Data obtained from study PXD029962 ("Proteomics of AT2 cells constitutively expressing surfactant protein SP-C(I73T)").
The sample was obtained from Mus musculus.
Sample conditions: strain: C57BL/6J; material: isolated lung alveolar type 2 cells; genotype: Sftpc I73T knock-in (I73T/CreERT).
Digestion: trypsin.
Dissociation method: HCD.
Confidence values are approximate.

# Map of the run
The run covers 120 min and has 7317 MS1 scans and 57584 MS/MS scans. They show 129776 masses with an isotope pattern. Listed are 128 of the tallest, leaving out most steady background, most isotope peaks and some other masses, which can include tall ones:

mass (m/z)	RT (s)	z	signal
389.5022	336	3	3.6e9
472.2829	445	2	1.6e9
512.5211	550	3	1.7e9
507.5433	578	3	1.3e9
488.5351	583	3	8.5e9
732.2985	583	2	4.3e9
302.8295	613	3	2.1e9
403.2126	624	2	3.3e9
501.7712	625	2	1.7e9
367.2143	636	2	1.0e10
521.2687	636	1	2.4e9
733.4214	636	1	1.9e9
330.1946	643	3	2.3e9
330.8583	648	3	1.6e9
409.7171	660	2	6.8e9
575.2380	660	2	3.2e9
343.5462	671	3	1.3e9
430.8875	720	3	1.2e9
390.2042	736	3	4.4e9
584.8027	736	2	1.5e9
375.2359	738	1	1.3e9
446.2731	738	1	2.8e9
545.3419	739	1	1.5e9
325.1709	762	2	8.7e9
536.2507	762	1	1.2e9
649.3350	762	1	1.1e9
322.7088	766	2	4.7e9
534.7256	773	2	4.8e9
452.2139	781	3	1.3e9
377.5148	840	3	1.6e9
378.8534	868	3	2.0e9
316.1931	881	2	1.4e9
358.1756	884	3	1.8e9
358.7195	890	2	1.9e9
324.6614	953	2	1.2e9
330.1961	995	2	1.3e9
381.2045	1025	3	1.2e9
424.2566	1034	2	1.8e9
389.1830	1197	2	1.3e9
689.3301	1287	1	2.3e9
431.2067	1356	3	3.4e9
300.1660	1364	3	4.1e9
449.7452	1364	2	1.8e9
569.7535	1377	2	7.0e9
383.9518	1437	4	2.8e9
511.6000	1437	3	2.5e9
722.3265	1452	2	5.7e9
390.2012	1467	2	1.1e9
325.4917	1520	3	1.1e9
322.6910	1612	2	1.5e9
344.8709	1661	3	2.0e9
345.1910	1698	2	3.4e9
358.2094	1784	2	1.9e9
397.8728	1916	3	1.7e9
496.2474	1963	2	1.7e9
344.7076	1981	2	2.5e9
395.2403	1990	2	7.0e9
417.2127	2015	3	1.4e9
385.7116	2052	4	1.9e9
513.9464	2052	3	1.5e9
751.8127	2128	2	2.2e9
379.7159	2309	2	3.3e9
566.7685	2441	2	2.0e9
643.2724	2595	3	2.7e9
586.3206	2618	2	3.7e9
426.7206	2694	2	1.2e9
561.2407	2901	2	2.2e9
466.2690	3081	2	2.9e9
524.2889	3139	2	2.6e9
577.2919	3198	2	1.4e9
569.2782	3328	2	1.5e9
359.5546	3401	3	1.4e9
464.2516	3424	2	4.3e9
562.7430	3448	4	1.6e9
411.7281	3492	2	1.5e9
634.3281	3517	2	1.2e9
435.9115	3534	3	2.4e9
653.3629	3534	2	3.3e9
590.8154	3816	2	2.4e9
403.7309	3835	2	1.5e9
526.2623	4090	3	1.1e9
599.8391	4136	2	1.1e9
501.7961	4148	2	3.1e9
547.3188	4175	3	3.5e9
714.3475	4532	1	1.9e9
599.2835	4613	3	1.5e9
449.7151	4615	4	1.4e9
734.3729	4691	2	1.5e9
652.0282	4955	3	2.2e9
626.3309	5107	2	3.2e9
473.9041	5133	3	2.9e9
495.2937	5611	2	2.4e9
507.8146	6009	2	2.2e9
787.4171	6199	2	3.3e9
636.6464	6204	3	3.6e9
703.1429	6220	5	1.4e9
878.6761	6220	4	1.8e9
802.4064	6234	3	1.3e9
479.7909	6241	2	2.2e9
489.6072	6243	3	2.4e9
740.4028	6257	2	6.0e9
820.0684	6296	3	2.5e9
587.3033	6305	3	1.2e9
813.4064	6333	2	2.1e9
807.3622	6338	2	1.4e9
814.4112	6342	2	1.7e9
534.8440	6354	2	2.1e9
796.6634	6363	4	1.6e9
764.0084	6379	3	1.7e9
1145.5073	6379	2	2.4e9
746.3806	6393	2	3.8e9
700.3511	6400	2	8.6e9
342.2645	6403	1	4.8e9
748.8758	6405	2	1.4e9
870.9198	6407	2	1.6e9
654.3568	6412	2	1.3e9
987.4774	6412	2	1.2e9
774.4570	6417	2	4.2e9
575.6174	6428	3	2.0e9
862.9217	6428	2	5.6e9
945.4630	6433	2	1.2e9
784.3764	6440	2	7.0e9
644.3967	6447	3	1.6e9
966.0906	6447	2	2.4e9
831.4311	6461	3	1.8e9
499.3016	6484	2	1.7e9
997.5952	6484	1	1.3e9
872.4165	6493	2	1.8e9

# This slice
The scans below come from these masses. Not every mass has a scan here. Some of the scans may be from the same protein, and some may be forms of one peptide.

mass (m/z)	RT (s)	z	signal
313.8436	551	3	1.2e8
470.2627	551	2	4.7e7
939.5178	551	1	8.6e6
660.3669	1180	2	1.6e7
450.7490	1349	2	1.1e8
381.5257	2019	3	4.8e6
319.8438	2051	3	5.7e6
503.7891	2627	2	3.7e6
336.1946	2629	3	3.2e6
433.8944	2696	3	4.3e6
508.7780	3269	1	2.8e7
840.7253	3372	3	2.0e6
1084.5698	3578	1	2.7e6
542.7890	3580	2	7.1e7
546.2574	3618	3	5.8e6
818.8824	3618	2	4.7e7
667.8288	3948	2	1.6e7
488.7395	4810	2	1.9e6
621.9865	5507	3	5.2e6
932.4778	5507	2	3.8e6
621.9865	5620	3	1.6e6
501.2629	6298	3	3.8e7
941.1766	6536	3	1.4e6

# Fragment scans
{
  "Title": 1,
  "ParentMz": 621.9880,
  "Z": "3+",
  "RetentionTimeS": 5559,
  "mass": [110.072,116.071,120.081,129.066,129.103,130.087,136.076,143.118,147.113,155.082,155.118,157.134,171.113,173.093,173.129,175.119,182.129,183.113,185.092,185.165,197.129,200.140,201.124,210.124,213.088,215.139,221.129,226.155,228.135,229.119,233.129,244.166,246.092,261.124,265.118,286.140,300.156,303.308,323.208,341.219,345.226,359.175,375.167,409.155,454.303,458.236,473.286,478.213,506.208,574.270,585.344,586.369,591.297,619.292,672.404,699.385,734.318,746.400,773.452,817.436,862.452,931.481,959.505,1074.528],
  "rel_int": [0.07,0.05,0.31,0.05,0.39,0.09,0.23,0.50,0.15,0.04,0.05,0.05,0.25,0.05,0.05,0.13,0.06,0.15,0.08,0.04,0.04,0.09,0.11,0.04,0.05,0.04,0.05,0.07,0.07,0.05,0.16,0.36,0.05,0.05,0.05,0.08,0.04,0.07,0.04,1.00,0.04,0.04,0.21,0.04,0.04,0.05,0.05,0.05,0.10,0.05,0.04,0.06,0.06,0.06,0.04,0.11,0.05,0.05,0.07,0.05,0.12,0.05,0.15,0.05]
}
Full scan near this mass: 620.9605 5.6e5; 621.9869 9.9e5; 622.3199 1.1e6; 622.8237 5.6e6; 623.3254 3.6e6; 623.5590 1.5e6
Assignment: LNSVVGEYANAC(cam)LQVAR
Confidence in the match: fairly confident, 90%
Other possibilities: none
Fragment matches:
136.076	immonium Y
175.119	y1
200.140	a2
228.135	b2
586.369	y5
473.286	y4
931.481	y8
817.436	y7
746.400	y6
345.226	y3
210.124	b2-H2O
Probably mixed in: GLDPYNMLPPK, 2+, precursor 622.82. Ions: y1 147.113, b2 171.113, y2 244.166, b3 286.140, y3 341.219, y4 454.303, y5 585.344, y6 699.385, y7 862.452, y8 959.505, y9 1074.528

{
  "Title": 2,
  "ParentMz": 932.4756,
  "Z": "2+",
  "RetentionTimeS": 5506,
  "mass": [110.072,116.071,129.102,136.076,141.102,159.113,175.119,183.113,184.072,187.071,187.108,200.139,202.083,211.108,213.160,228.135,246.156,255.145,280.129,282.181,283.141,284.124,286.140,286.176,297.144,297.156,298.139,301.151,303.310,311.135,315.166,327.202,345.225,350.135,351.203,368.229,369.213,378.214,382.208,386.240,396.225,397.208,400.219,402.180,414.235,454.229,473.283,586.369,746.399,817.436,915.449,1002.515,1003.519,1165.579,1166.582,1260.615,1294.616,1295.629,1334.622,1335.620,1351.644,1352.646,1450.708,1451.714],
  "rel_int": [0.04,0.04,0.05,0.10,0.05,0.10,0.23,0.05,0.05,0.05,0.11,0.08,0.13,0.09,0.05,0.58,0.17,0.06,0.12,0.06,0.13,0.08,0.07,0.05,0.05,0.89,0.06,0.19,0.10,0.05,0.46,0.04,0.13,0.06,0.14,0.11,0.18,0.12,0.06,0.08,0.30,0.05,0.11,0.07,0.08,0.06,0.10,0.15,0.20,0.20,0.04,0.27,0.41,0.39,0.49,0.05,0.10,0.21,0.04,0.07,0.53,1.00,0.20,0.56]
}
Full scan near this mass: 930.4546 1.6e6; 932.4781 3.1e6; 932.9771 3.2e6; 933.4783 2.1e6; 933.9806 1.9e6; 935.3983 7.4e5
Same neutral mass as scan 1, in a different charge state. Recurring here: that scan's b2, y1, y3, y4, y5, y6 and y7.
Assignment: LNSVVGEYANAC(cam)LQVAR
Confidence in the match: confident, 99%
Other possibilities: none
Fragment matches:
297.156	b3-H2O
228.135	b2
1351.644	y12
1166.582	y10 M+1
315.166	b3
1165.579	y10
396.225	b4-H2O
1002.515	y9
175.119	y1
817.436	y7
1450.708	y13
746.399	y6
301.151	internal-NSV
246.156	y2
586.369	y5
283.141	internal-NSV-H2O
202.083	internal-NS
345.225	y3
400.219	internal-NSVV
187.108	internal-SV
159.113	internal-SV-CO
136.076	immonium Y
473.283	y4
1294.616	y11
211.108	b2-NH3
414.235	b4
386.240	a4
200.139	a2
402.180	internal-C(cam)LQ
286.140	internal-VGE
298.139	b3-NH3
350.135	internal-GEY
397.208	b4-NH3
187.071	internal-GE
286.176	internal-SVV
184.072	internal-NS-H2O
915.449	b9-H2O
1334.622	y12-NH3

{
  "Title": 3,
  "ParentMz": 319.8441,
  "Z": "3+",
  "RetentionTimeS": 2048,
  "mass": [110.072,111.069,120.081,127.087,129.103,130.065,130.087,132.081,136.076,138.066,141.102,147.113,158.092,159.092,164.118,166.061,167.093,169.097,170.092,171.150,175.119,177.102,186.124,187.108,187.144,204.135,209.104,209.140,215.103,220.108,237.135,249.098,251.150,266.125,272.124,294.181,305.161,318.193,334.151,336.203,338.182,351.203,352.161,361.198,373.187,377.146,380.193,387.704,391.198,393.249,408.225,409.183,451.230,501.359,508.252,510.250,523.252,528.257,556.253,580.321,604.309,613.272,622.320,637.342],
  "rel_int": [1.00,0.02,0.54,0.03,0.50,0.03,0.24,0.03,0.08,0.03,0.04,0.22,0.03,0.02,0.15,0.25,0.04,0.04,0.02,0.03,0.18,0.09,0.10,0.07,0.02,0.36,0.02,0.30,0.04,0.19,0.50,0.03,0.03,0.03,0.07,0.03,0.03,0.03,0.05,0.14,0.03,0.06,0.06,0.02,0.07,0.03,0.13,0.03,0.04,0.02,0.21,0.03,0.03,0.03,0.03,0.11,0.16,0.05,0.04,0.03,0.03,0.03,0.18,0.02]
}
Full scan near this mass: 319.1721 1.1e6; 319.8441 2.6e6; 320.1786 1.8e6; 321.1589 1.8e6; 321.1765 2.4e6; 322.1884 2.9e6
Assignment: none found

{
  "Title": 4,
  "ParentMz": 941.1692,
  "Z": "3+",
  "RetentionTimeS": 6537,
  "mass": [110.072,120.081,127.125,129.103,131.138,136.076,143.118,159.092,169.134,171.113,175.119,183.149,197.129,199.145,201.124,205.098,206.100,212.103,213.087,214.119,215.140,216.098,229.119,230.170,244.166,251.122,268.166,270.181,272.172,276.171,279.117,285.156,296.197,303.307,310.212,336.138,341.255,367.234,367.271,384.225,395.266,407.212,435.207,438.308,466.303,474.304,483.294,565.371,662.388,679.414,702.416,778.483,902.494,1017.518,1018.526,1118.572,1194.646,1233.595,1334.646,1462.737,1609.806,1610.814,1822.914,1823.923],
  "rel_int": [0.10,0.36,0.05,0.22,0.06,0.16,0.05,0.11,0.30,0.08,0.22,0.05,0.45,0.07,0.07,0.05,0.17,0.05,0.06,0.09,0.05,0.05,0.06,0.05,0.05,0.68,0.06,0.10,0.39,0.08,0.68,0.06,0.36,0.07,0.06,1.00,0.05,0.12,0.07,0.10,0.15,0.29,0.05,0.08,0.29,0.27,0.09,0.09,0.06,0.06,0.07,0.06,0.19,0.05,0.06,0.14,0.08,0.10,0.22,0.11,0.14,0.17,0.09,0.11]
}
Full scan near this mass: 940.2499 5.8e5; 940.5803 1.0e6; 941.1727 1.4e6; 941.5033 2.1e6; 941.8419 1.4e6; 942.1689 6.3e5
Assignment: MFGVPVVVAVNVFKTDTDAELDLVSR
Confidence in the match: confident, 99%
Other possibilities: none
Fragment matches:
336.138	b3
251.122	a2
279.117	b2
197.129	internal-VP
120.081	immonium F
296.197	internal-VPV
169.134	internal-VP-CO
407.212	a4
466.303	internal-PVVVA
474.304	y4
1334.646	y12
175.119	y1
902.494	y8
1610.814	y14 M+1
395.266	internal-VPVV
1118.572	y10
1609.806	y14
1462.737	y13
1823.923	y16 M+1
1233.595	y11
270.181	internal-VVA
384.225	internal-VAVN
214.119	internal-VN
565.371	internal-PVVVAV
1822.914	y16
171.113	internal-VA
276.171	internal-FK
702.416	y6
201.124	internal-LD-CO
199.145	internal-VV
285.156	internal-AVN
229.119	internal-LD
1018.526	y9 M+1
1017.518	y9
143.118	internal-VA-CO
205.098	internal-FG
435.207	b4

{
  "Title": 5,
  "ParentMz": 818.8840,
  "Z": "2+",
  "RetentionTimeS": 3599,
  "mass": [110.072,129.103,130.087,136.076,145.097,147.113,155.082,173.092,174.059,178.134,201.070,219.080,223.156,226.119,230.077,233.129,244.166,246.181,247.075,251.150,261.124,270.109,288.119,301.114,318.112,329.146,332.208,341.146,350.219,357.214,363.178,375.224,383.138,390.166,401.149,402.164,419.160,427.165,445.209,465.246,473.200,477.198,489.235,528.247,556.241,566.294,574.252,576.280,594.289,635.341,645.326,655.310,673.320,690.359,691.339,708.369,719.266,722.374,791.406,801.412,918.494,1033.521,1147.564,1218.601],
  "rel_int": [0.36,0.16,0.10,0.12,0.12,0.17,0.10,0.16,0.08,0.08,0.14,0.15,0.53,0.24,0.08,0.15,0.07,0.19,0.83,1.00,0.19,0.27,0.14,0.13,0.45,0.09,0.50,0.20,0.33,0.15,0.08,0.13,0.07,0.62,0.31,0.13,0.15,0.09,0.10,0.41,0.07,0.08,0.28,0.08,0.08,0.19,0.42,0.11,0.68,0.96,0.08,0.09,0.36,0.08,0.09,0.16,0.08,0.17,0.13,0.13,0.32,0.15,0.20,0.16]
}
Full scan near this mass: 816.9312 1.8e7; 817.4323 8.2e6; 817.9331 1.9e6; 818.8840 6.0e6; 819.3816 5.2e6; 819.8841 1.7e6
Assignment: MDATANDVPSPYEVK
Confidence in the match: confident, 99%
Other possibilities: none
Fragment matches:
635.341	y5
247.075	b2
390.166	internal-PYE
318.112	b3
574.252	internal-PSPYE
673.320	internal-PSPYEV
918.494	y8
401.149	b4-H2O
489.235	internal-PYEV
270.109	internal-DAT-H2O
1147.564	y10
246.181	y2
722.374	y6
147.113	y1
129.103	y1-H2O
1218.601	y11
419.160	b4
357.214	y3-H2O
1033.521	y9
219.080	a2
288.119	internal-DAT
402.164	internal-TAND
301.114	internal-AND
801.412	y7-H2O
375.224	y3
136.076	immonium Y
130.087	y1-NH3
445.209	internal-PSPY
329.146	internal-NDV
477.198	internal-SPYE
719.266	b7

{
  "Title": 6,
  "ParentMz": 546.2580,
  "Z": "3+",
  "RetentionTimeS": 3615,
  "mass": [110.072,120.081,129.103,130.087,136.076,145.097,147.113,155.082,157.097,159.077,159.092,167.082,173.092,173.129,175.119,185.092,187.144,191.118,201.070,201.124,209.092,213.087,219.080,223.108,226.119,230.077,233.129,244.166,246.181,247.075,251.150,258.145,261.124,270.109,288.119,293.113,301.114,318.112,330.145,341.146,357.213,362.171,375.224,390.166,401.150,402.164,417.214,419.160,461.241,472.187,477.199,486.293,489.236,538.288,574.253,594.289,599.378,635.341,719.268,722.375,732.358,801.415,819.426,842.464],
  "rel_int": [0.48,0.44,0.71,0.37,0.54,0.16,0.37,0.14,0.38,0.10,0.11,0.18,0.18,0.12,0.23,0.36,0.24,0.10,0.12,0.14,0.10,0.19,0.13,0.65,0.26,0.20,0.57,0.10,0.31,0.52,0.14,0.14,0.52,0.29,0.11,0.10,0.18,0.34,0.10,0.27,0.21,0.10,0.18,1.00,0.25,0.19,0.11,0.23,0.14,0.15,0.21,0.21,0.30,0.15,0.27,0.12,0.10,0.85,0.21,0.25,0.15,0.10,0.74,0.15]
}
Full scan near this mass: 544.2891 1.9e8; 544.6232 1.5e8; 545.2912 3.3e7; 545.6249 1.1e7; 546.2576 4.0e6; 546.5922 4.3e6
The same neutral mass as scan 5, at another charge and at about the same time. Recurring here: that scan's b3, b4, b7, y1, y2, y3, y5 and y6.
Assignment: MDATANDVPSPYEVK
Confidence in the match: confident, 99%
Other possibilities: none
Fragment matches:
390.166	internal-PYE
635.341	y5
819.426	y7
129.103	y1-H2O
136.076	immonium Y
247.075	b2
147.113	y1
130.087	y1-NH3
318.112	b3
246.181	y2
489.236	internal-PYEV
270.109	internal-DAT-H2O
574.253	internal-PSPYE
401.150	b4-H2O
722.375	y6
419.160	b4
357.213	y3-H2O
719.268	b7
477.199	internal-SPYE
402.164	internal-TAND
301.114	internal-AND
375.224	y3
472.187	b5-H2O
538.288	y4
219.080	a2
288.119	internal-DAT
801.415	y7-H2O

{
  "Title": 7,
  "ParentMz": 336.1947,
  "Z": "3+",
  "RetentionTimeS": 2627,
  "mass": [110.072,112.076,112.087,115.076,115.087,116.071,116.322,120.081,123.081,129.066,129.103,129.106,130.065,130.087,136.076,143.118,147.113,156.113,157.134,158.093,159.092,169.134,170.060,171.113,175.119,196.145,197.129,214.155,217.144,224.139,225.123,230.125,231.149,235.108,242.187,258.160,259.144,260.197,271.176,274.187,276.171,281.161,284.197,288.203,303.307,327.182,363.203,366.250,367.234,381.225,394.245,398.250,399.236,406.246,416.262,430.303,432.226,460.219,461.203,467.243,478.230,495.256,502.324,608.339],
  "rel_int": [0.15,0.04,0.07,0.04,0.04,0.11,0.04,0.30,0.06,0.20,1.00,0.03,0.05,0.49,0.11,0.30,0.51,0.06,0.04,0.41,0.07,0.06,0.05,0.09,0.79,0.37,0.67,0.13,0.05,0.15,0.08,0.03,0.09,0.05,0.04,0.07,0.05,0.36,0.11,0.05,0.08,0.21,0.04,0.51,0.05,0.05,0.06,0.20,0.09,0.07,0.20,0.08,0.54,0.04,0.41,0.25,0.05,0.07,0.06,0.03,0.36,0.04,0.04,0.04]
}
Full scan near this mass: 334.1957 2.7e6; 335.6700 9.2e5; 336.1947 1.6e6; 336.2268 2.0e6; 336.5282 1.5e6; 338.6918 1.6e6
Assignment: KFSDIQIR
Confidence in the match: confident, 99%
Other possibilities: none
Fragment matches:
175.119	y1
399.236	y3-NH3
288.203	y2
416.262	y3
158.093	y1-NH3
478.230	b4
120.081	immonium F
271.176	y2-NH3
398.250	y3-H2O
276.171	b2
112.087	immonium R-NH3
258.160	b2-H2O
460.219	b4-H2O
363.203	b3
461.203	b4-NH3
259.144	b2-NH3

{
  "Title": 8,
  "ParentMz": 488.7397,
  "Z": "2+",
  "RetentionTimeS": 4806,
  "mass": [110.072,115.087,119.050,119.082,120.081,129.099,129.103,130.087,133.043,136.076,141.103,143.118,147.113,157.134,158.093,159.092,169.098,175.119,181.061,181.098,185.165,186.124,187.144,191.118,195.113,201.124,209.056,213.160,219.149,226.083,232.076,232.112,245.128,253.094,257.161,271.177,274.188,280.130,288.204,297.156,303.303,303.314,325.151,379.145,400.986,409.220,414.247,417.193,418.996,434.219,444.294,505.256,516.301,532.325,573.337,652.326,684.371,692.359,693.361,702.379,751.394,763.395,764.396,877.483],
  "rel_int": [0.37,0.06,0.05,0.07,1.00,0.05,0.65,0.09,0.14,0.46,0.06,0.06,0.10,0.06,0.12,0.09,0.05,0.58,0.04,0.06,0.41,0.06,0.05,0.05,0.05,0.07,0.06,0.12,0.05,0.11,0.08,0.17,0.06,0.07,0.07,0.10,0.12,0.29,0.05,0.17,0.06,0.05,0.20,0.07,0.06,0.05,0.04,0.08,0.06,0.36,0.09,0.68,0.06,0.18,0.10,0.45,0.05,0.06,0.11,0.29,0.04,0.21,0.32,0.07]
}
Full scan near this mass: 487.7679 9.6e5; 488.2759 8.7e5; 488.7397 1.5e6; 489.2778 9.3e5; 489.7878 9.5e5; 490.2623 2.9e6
Assignment: (pyro)-QNVFAC(cam)VR
Confidence in the match: confident, 99%
Other possibilities: none
Fragment matches:
120.081	immonium F
505.256	y4
175.119	y1
652.326	y5
434.219	y3
325.151	b3
297.156	a3
133.043	immonium C(cam)
158.093	y1-NH3
274.188	y2
226.083	b2
417.193	y3-NH3
379.145	internal-FAC(cam)
257.161	y2-NH3
209.056	b2-NH3
751.394	y6

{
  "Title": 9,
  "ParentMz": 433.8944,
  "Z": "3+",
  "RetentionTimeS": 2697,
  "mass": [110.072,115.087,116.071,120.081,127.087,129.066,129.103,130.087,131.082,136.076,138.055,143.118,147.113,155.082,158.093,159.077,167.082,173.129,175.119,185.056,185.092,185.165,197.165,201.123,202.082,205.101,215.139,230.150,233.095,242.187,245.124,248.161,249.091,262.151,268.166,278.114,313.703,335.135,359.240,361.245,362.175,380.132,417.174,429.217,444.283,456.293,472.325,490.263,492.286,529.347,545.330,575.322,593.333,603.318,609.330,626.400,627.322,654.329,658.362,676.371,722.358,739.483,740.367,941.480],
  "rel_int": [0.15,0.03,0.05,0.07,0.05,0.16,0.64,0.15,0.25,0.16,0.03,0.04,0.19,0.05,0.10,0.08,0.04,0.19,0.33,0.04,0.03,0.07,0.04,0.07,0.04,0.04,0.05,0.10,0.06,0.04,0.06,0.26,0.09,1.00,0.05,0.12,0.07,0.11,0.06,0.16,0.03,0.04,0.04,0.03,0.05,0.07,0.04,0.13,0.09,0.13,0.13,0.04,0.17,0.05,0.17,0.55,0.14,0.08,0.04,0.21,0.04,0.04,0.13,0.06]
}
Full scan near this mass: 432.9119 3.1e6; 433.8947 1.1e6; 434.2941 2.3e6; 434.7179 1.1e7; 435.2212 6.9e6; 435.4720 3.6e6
Assignment: SASLSNLHSLDR
Confidence in the match: fairly confident, 90%
Other possibilities: none
Fragment matches:
175.119	y1
131.082	a2
110.072	immonium H
627.322	y5
490.263	y4
158.093	y1-NH3
159.077	b2
941.480	y8

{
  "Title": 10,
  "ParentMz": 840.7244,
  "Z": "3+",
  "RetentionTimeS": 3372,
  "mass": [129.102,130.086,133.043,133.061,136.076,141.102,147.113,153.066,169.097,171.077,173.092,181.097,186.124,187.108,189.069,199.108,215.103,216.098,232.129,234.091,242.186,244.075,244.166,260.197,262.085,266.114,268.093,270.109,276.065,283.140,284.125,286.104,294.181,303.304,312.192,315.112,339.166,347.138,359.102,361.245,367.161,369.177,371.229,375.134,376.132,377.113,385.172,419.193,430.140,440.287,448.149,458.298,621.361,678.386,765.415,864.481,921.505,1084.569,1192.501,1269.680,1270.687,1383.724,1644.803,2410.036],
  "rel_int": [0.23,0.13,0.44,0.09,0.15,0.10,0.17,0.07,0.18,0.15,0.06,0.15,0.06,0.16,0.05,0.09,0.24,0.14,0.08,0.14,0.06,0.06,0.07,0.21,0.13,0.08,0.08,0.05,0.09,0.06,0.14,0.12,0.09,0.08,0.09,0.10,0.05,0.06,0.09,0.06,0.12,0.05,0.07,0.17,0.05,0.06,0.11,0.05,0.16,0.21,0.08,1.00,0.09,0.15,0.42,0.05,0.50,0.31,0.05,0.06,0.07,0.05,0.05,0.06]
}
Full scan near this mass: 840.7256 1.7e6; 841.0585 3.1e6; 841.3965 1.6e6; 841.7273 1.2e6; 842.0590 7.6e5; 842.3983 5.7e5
Assignment: VDC(cam)TANTNTC(cam)NK(cam)YGVSGYPTLK
Confidence in the match: fairly confident, 90%
Other possibilities: none
Fragment matches:
458.298	y4
921.505	y9
133.043	immonium C(cam)
765.415	y7
1084.569	y10
215.103	b2
129.102	y1-H2O
260.197	y2
440.287	y4-H2O
147.113	y1
375.134	b3
187.108	a2
181.097	internal-PT-H2O
678.386	y6
136.076	immonium Y
234.091	internal-C(cam)T-CO
216.098	internal-NT
262.085	internal-C(cam)T
130.086	y1-NH3
199.108	internal-PT
359.102	internal-DC(cam)T-H2O
276.065	internal-DC(cam)
312.192	internal-PTL
621.361	y5
294.181	internal-PTL-H2O
448.149	internal-DC(cam)TA
1270.687	y11 M+1
347.138	a3
173.092	internal-TA
1269.680	y11
377.113	internal-DC(cam)T
242.186	y2-H2O
244.075	internal-C(cam)T-H2O
361.245	y3
1383.724	y12
864.481	y8
1644.803	y14
376.132	internal-NTC(cam)
419.193	internal-GYPT

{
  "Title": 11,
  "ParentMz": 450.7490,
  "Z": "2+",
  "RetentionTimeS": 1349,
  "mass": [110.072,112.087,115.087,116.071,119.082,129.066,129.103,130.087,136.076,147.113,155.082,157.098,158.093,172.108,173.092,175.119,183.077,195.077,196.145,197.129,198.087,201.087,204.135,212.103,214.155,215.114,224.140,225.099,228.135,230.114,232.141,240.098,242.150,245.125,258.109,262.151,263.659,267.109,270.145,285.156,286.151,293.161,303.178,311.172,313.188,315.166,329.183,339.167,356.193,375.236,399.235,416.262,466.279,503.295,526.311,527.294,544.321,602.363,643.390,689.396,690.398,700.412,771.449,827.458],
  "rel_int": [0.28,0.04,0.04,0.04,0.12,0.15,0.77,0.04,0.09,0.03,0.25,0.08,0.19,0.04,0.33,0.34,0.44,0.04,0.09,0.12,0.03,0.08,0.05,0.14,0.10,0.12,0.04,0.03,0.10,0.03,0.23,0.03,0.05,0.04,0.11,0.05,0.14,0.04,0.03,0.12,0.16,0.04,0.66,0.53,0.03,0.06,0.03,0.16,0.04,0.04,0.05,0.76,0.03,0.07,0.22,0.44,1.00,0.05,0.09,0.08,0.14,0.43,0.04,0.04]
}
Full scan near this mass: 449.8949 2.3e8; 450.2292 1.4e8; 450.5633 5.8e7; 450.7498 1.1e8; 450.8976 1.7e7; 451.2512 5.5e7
Assignment: EAGVQIAGR
Confidence in the match: confident, 99%
Other possibilities: none
Fragment matches:
544.321	y5
129.103	internal-GV-CO
416.262	y4
303.178	y3
527.294	y5-NH3
183.077	b2-H2O
700.412	y7
175.119	y1
173.092	a2
232.141	y2
158.093	y1-NH3
286.151	y3-NH3
339.167	b4-H2O
129.066	internal-AG
285.156	internal-GVQ
215.114	y2-NH3
258.109	b3
228.135	internal-VQ
214.155	internal-QI-CO
643.390	y6
157.098	internal-GV
201.087	b2
242.150	internal-QI
399.235	y4-NH3
356.193	internal-AGVQ
771.449	y8
112.087	immonium R-NH3
240.098	b3-H2O
230.114	a3
313.188	internal-QIA
Probably mixed in: TQYEHSVQISR, 3+, precursor 449.89. Ions: y2 262.151, y3 375.236, y4 503.295, y5 602.363, y6 689.396

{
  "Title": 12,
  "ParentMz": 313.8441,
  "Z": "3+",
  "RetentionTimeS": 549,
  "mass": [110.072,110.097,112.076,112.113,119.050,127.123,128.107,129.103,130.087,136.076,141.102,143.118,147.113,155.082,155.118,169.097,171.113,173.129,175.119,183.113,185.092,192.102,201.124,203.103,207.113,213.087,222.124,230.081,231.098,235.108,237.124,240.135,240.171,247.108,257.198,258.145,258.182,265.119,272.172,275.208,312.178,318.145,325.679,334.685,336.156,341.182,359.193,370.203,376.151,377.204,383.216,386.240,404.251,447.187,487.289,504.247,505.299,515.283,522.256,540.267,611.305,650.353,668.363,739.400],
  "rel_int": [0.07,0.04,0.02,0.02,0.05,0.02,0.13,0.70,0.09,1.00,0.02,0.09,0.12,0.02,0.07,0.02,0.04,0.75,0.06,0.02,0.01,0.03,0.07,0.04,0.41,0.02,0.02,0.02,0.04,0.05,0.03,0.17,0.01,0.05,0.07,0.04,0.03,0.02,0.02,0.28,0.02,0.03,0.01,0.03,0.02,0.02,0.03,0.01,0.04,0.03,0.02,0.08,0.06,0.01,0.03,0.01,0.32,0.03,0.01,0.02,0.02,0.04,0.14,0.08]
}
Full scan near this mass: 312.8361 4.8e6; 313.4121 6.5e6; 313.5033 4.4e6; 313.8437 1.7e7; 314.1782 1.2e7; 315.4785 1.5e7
Assignment: TVAYTEKK
Confidence in the match: confident, 99%
Other possibilities: none
Fragment matches:
136.076	immonium Y
173.129	a2
129.103	y1-H2O
207.113	internal-AY-CO
505.299	y4
275.208	y2
240.135	internal-EK-H2O
668.363	y5
147.113	y1
143.118	internal-VA-CO
130.087	y1-NH3
386.240	y3-H2O
739.400	y6
201.124	b2
257.198	y2-H2O
404.251	y3
235.108	internal-AY
247.108	internal-YT-H2O
231.098	internal-TE
650.353	y5-H2O
171.113	internal-VA
258.145	internal-EK
203.103	internal-TE-CO
359.193	internal-TEK
237.124	internal-YT-CO
258.182	y2-NH3
487.289	y4-H2O
334.685	y5++
318.145	internal-AYT-H2O
341.182	internal-TEK-H2O
336.156	internal-AYT
265.119	internal-YT
183.113	b2-H2O
213.087	internal-TE-H2O
522.256	internal-YTEK
325.679	y5-H2O++
370.203	y6++

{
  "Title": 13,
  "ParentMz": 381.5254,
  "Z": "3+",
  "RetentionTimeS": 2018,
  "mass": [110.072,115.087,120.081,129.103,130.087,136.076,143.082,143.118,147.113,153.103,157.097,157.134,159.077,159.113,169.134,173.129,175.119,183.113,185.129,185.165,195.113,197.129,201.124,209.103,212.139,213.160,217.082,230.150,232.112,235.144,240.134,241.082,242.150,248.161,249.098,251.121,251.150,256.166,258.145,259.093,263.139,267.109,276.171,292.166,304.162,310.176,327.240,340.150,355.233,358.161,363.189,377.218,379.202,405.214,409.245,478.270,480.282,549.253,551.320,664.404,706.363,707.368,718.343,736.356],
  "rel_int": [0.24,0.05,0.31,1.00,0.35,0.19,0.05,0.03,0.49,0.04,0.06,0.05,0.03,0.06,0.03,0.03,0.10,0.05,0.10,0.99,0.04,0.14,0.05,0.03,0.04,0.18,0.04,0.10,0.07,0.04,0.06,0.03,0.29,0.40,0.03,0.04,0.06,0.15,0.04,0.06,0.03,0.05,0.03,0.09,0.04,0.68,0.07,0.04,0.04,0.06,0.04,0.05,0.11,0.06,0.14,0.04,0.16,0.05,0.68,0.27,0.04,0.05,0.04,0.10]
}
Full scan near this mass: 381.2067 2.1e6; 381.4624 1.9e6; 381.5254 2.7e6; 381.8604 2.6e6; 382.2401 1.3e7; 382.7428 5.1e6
Assignment: MFKEEVMTK
Confidence in the match: confident, 99%
Other possibilities: none
Fragment matches:
129.103	y1-H2O
147.113	y1
248.161	y2
130.087	y1-NH3
120.081	immonium F
379.202	y3
230.150	y2-H2O
736.356	y6
405.214	internal-FKE
358.161	internal-EEV
478.270	y4
718.343	y6-H2O
340.150	internal-EEV-H2O
304.162	y5++
251.121	a2

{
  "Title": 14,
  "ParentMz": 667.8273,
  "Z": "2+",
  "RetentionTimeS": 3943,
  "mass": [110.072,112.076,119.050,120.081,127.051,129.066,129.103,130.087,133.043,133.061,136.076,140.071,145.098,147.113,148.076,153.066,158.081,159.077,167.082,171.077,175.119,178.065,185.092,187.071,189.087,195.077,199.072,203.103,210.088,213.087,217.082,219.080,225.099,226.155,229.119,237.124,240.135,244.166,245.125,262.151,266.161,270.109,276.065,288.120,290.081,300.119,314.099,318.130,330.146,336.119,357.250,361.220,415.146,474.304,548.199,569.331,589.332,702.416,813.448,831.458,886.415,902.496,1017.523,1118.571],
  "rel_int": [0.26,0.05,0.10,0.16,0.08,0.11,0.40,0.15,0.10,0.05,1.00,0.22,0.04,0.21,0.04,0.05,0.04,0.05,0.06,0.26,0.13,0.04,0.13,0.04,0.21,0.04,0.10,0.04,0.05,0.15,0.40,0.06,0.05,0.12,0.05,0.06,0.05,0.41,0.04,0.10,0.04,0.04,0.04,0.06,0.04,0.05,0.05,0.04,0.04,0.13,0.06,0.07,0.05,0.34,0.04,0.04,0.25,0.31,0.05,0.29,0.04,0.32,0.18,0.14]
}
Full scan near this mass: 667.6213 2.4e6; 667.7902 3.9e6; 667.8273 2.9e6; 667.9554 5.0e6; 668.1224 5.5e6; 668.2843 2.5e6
Compared with scan 4, this peptide measures about 1486.85 Da lighter. Shared peaks include that scan's y1, y4, y6, y8, y9 and y10.
Assignment: TDTDAELDLVSR
Confidence in the match: confident, 99%
Other possibilities: none
Fragment matches:
217.082	b2
474.304	y4
902.496	y8
702.416	y6
831.458	y7
589.332	y5
189.087	a2
1017.523	y9
1118.571	y10
175.119	y1
262.151	y2
199.072	b2-H2O
361.220	y3
288.120	internal-TDA
300.119	b3-H2O
415.146	b4-H2O
813.448	y7-H2O
245.125	y2-NH3
270.109	internal-TDA-H2O
318.130	b3

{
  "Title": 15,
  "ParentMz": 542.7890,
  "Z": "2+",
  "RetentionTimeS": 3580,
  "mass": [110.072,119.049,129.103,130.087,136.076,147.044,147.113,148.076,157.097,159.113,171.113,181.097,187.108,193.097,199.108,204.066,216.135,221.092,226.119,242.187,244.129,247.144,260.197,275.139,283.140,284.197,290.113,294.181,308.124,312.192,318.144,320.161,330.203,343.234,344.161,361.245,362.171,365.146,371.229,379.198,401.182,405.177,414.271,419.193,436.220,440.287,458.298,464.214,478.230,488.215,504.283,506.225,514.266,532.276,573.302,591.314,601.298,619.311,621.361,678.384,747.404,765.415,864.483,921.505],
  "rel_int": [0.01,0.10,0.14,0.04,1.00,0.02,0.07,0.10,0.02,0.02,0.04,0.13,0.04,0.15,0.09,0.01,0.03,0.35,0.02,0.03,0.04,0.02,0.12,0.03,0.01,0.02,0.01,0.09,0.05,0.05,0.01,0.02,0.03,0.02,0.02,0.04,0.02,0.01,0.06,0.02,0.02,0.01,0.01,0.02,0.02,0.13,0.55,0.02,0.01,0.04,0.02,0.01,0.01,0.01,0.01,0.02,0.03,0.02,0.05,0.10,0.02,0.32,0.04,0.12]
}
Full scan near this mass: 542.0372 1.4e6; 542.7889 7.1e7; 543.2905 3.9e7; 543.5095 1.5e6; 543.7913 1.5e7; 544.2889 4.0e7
Against scan 10, this peptide measures about 1435.59 Da lighter. The peaks in common include scan 10's y2, y3, y4, y5, y6, y7, y8 and y9.
Assignment: YGVSGYPTLK
Confidence in the match: confident, 99%
Other possibilities: none
Fragment matches:
136.076	immonium Y
458.298	y4
221.092	b2
765.415	y7
193.097	a2
129.103	y1-H2O
440.287	y4-H2O
181.097	internal-PT-H2O
921.505	y9
260.197	y2
678.384	y6
294.181	internal-PTL-H2O
199.108	internal-PT
147.113	y1
312.192	internal-PTL
308.124	internal-SGY
621.361	y5
361.245	y3
171.113	internal-PT-CO
864.483	y8
130.087	y1-NH3
187.108	internal-VS
244.129	internal-GVS
242.187	y2-H2O
362.171	internal-YPT
343.234	y3-H2O
159.113	internal-VS-CO
436.220	a5
747.404	y7-H2O
157.097	internal-GV
464.214	b5
320.161	b3
344.161	internal-YPT-H2O
226.119	internal-GVS-H2O
419.193	internal-GYPT
290.113	internal-SGY-H2O
318.144	internal-GYP
405.177	internal-SGYP

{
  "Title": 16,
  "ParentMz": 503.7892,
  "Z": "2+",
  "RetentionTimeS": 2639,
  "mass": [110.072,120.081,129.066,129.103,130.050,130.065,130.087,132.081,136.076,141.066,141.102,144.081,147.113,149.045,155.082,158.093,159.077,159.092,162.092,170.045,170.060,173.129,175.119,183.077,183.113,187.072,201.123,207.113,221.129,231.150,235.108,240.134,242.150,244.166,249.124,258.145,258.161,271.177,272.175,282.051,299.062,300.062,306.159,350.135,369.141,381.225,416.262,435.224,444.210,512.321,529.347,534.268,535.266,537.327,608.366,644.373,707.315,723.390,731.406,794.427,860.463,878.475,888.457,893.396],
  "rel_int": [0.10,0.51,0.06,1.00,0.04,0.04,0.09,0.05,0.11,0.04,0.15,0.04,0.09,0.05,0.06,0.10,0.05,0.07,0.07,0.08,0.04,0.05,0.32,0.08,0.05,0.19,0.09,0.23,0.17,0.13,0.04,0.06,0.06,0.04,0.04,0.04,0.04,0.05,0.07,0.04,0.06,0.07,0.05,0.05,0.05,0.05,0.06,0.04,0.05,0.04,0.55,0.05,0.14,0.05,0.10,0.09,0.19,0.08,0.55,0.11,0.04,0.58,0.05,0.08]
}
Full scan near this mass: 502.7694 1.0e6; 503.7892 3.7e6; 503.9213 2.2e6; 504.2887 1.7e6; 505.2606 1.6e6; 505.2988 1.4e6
Assignment: KFSDIQIR
Confidence in the match: confident, 99%
Other possibilities: none
Fragment matches:
878.475	y7
529.347	y4
731.406	y6
120.081	immonium F
175.119	y1
158.093	y1-NH3
644.373	y5
416.262	y3
271.177	y2-NH3
444.210	internal-SDIQ
350.135	internal-FSD
860.463	y7-H2O
258.161	b2-H2O
512.321	y4-NH3

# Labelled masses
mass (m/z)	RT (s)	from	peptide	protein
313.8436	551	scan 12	TVAYTEKK	Pdia3
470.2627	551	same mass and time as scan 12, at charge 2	TVAYTEKK	Pdia3
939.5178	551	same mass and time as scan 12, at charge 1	TVAYTEKK	Pdia3
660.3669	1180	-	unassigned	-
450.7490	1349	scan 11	EAGVQIAGR	Mthfd1
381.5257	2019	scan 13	MFKEEVMTK	Hykk
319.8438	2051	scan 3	unassigned	-
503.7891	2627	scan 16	KFSDIQIR	Mthfd1
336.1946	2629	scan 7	KFSDIQIR	Mthfd1
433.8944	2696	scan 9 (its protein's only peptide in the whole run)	SASLSNLHSLDR	Cby1 (rests on one peptide)
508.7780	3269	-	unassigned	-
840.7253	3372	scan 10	VDC(cam)TANTNTC(cam)NK(cam)YGVSGYPTLK	Pdia3
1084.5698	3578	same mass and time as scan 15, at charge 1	YGVSGYPTLK	Pdia3
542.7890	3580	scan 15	YGVSGYPTLK	Pdia3
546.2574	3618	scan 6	MDATANDVPSPYEVK	Pdia3
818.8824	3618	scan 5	MDATANDVPSPYEVK	Pdia3
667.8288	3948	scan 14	TDTDAELDLVSR	Mthfd1
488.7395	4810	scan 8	(pyro)-QNVFAC(cam)VR	Mthfd1
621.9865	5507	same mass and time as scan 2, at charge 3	LNSVVGEYANAC(cam)LQVAR	Iah1
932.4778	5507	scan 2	LNSVVGEYANAC(cam)LQVAR	Iah1
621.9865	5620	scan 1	LNSVVGEYANAC(cam)LQVAR	Iah1
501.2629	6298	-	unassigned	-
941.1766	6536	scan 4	MFGVPVVVAVNVFKTDTDAELDLVSR	Mthfd1

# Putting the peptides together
- Scans 4, 7, 8, 11, 14 and 16: 5 peptides of C-1-tetrahydrofolate synthase, cytoplasmic (Mthfd1, Q922D8). These scans cover residues 158-166, 403-410, 488-495 and 747-772 of its 935 residues.
- Scans 5, 6, 10, 12 and 15: 4 peptides of Protein disulfide-isomerase A3 (Pdia3, P27773). These scans cover residues 83-104, 219-226 and 434-448 of its 505 residues.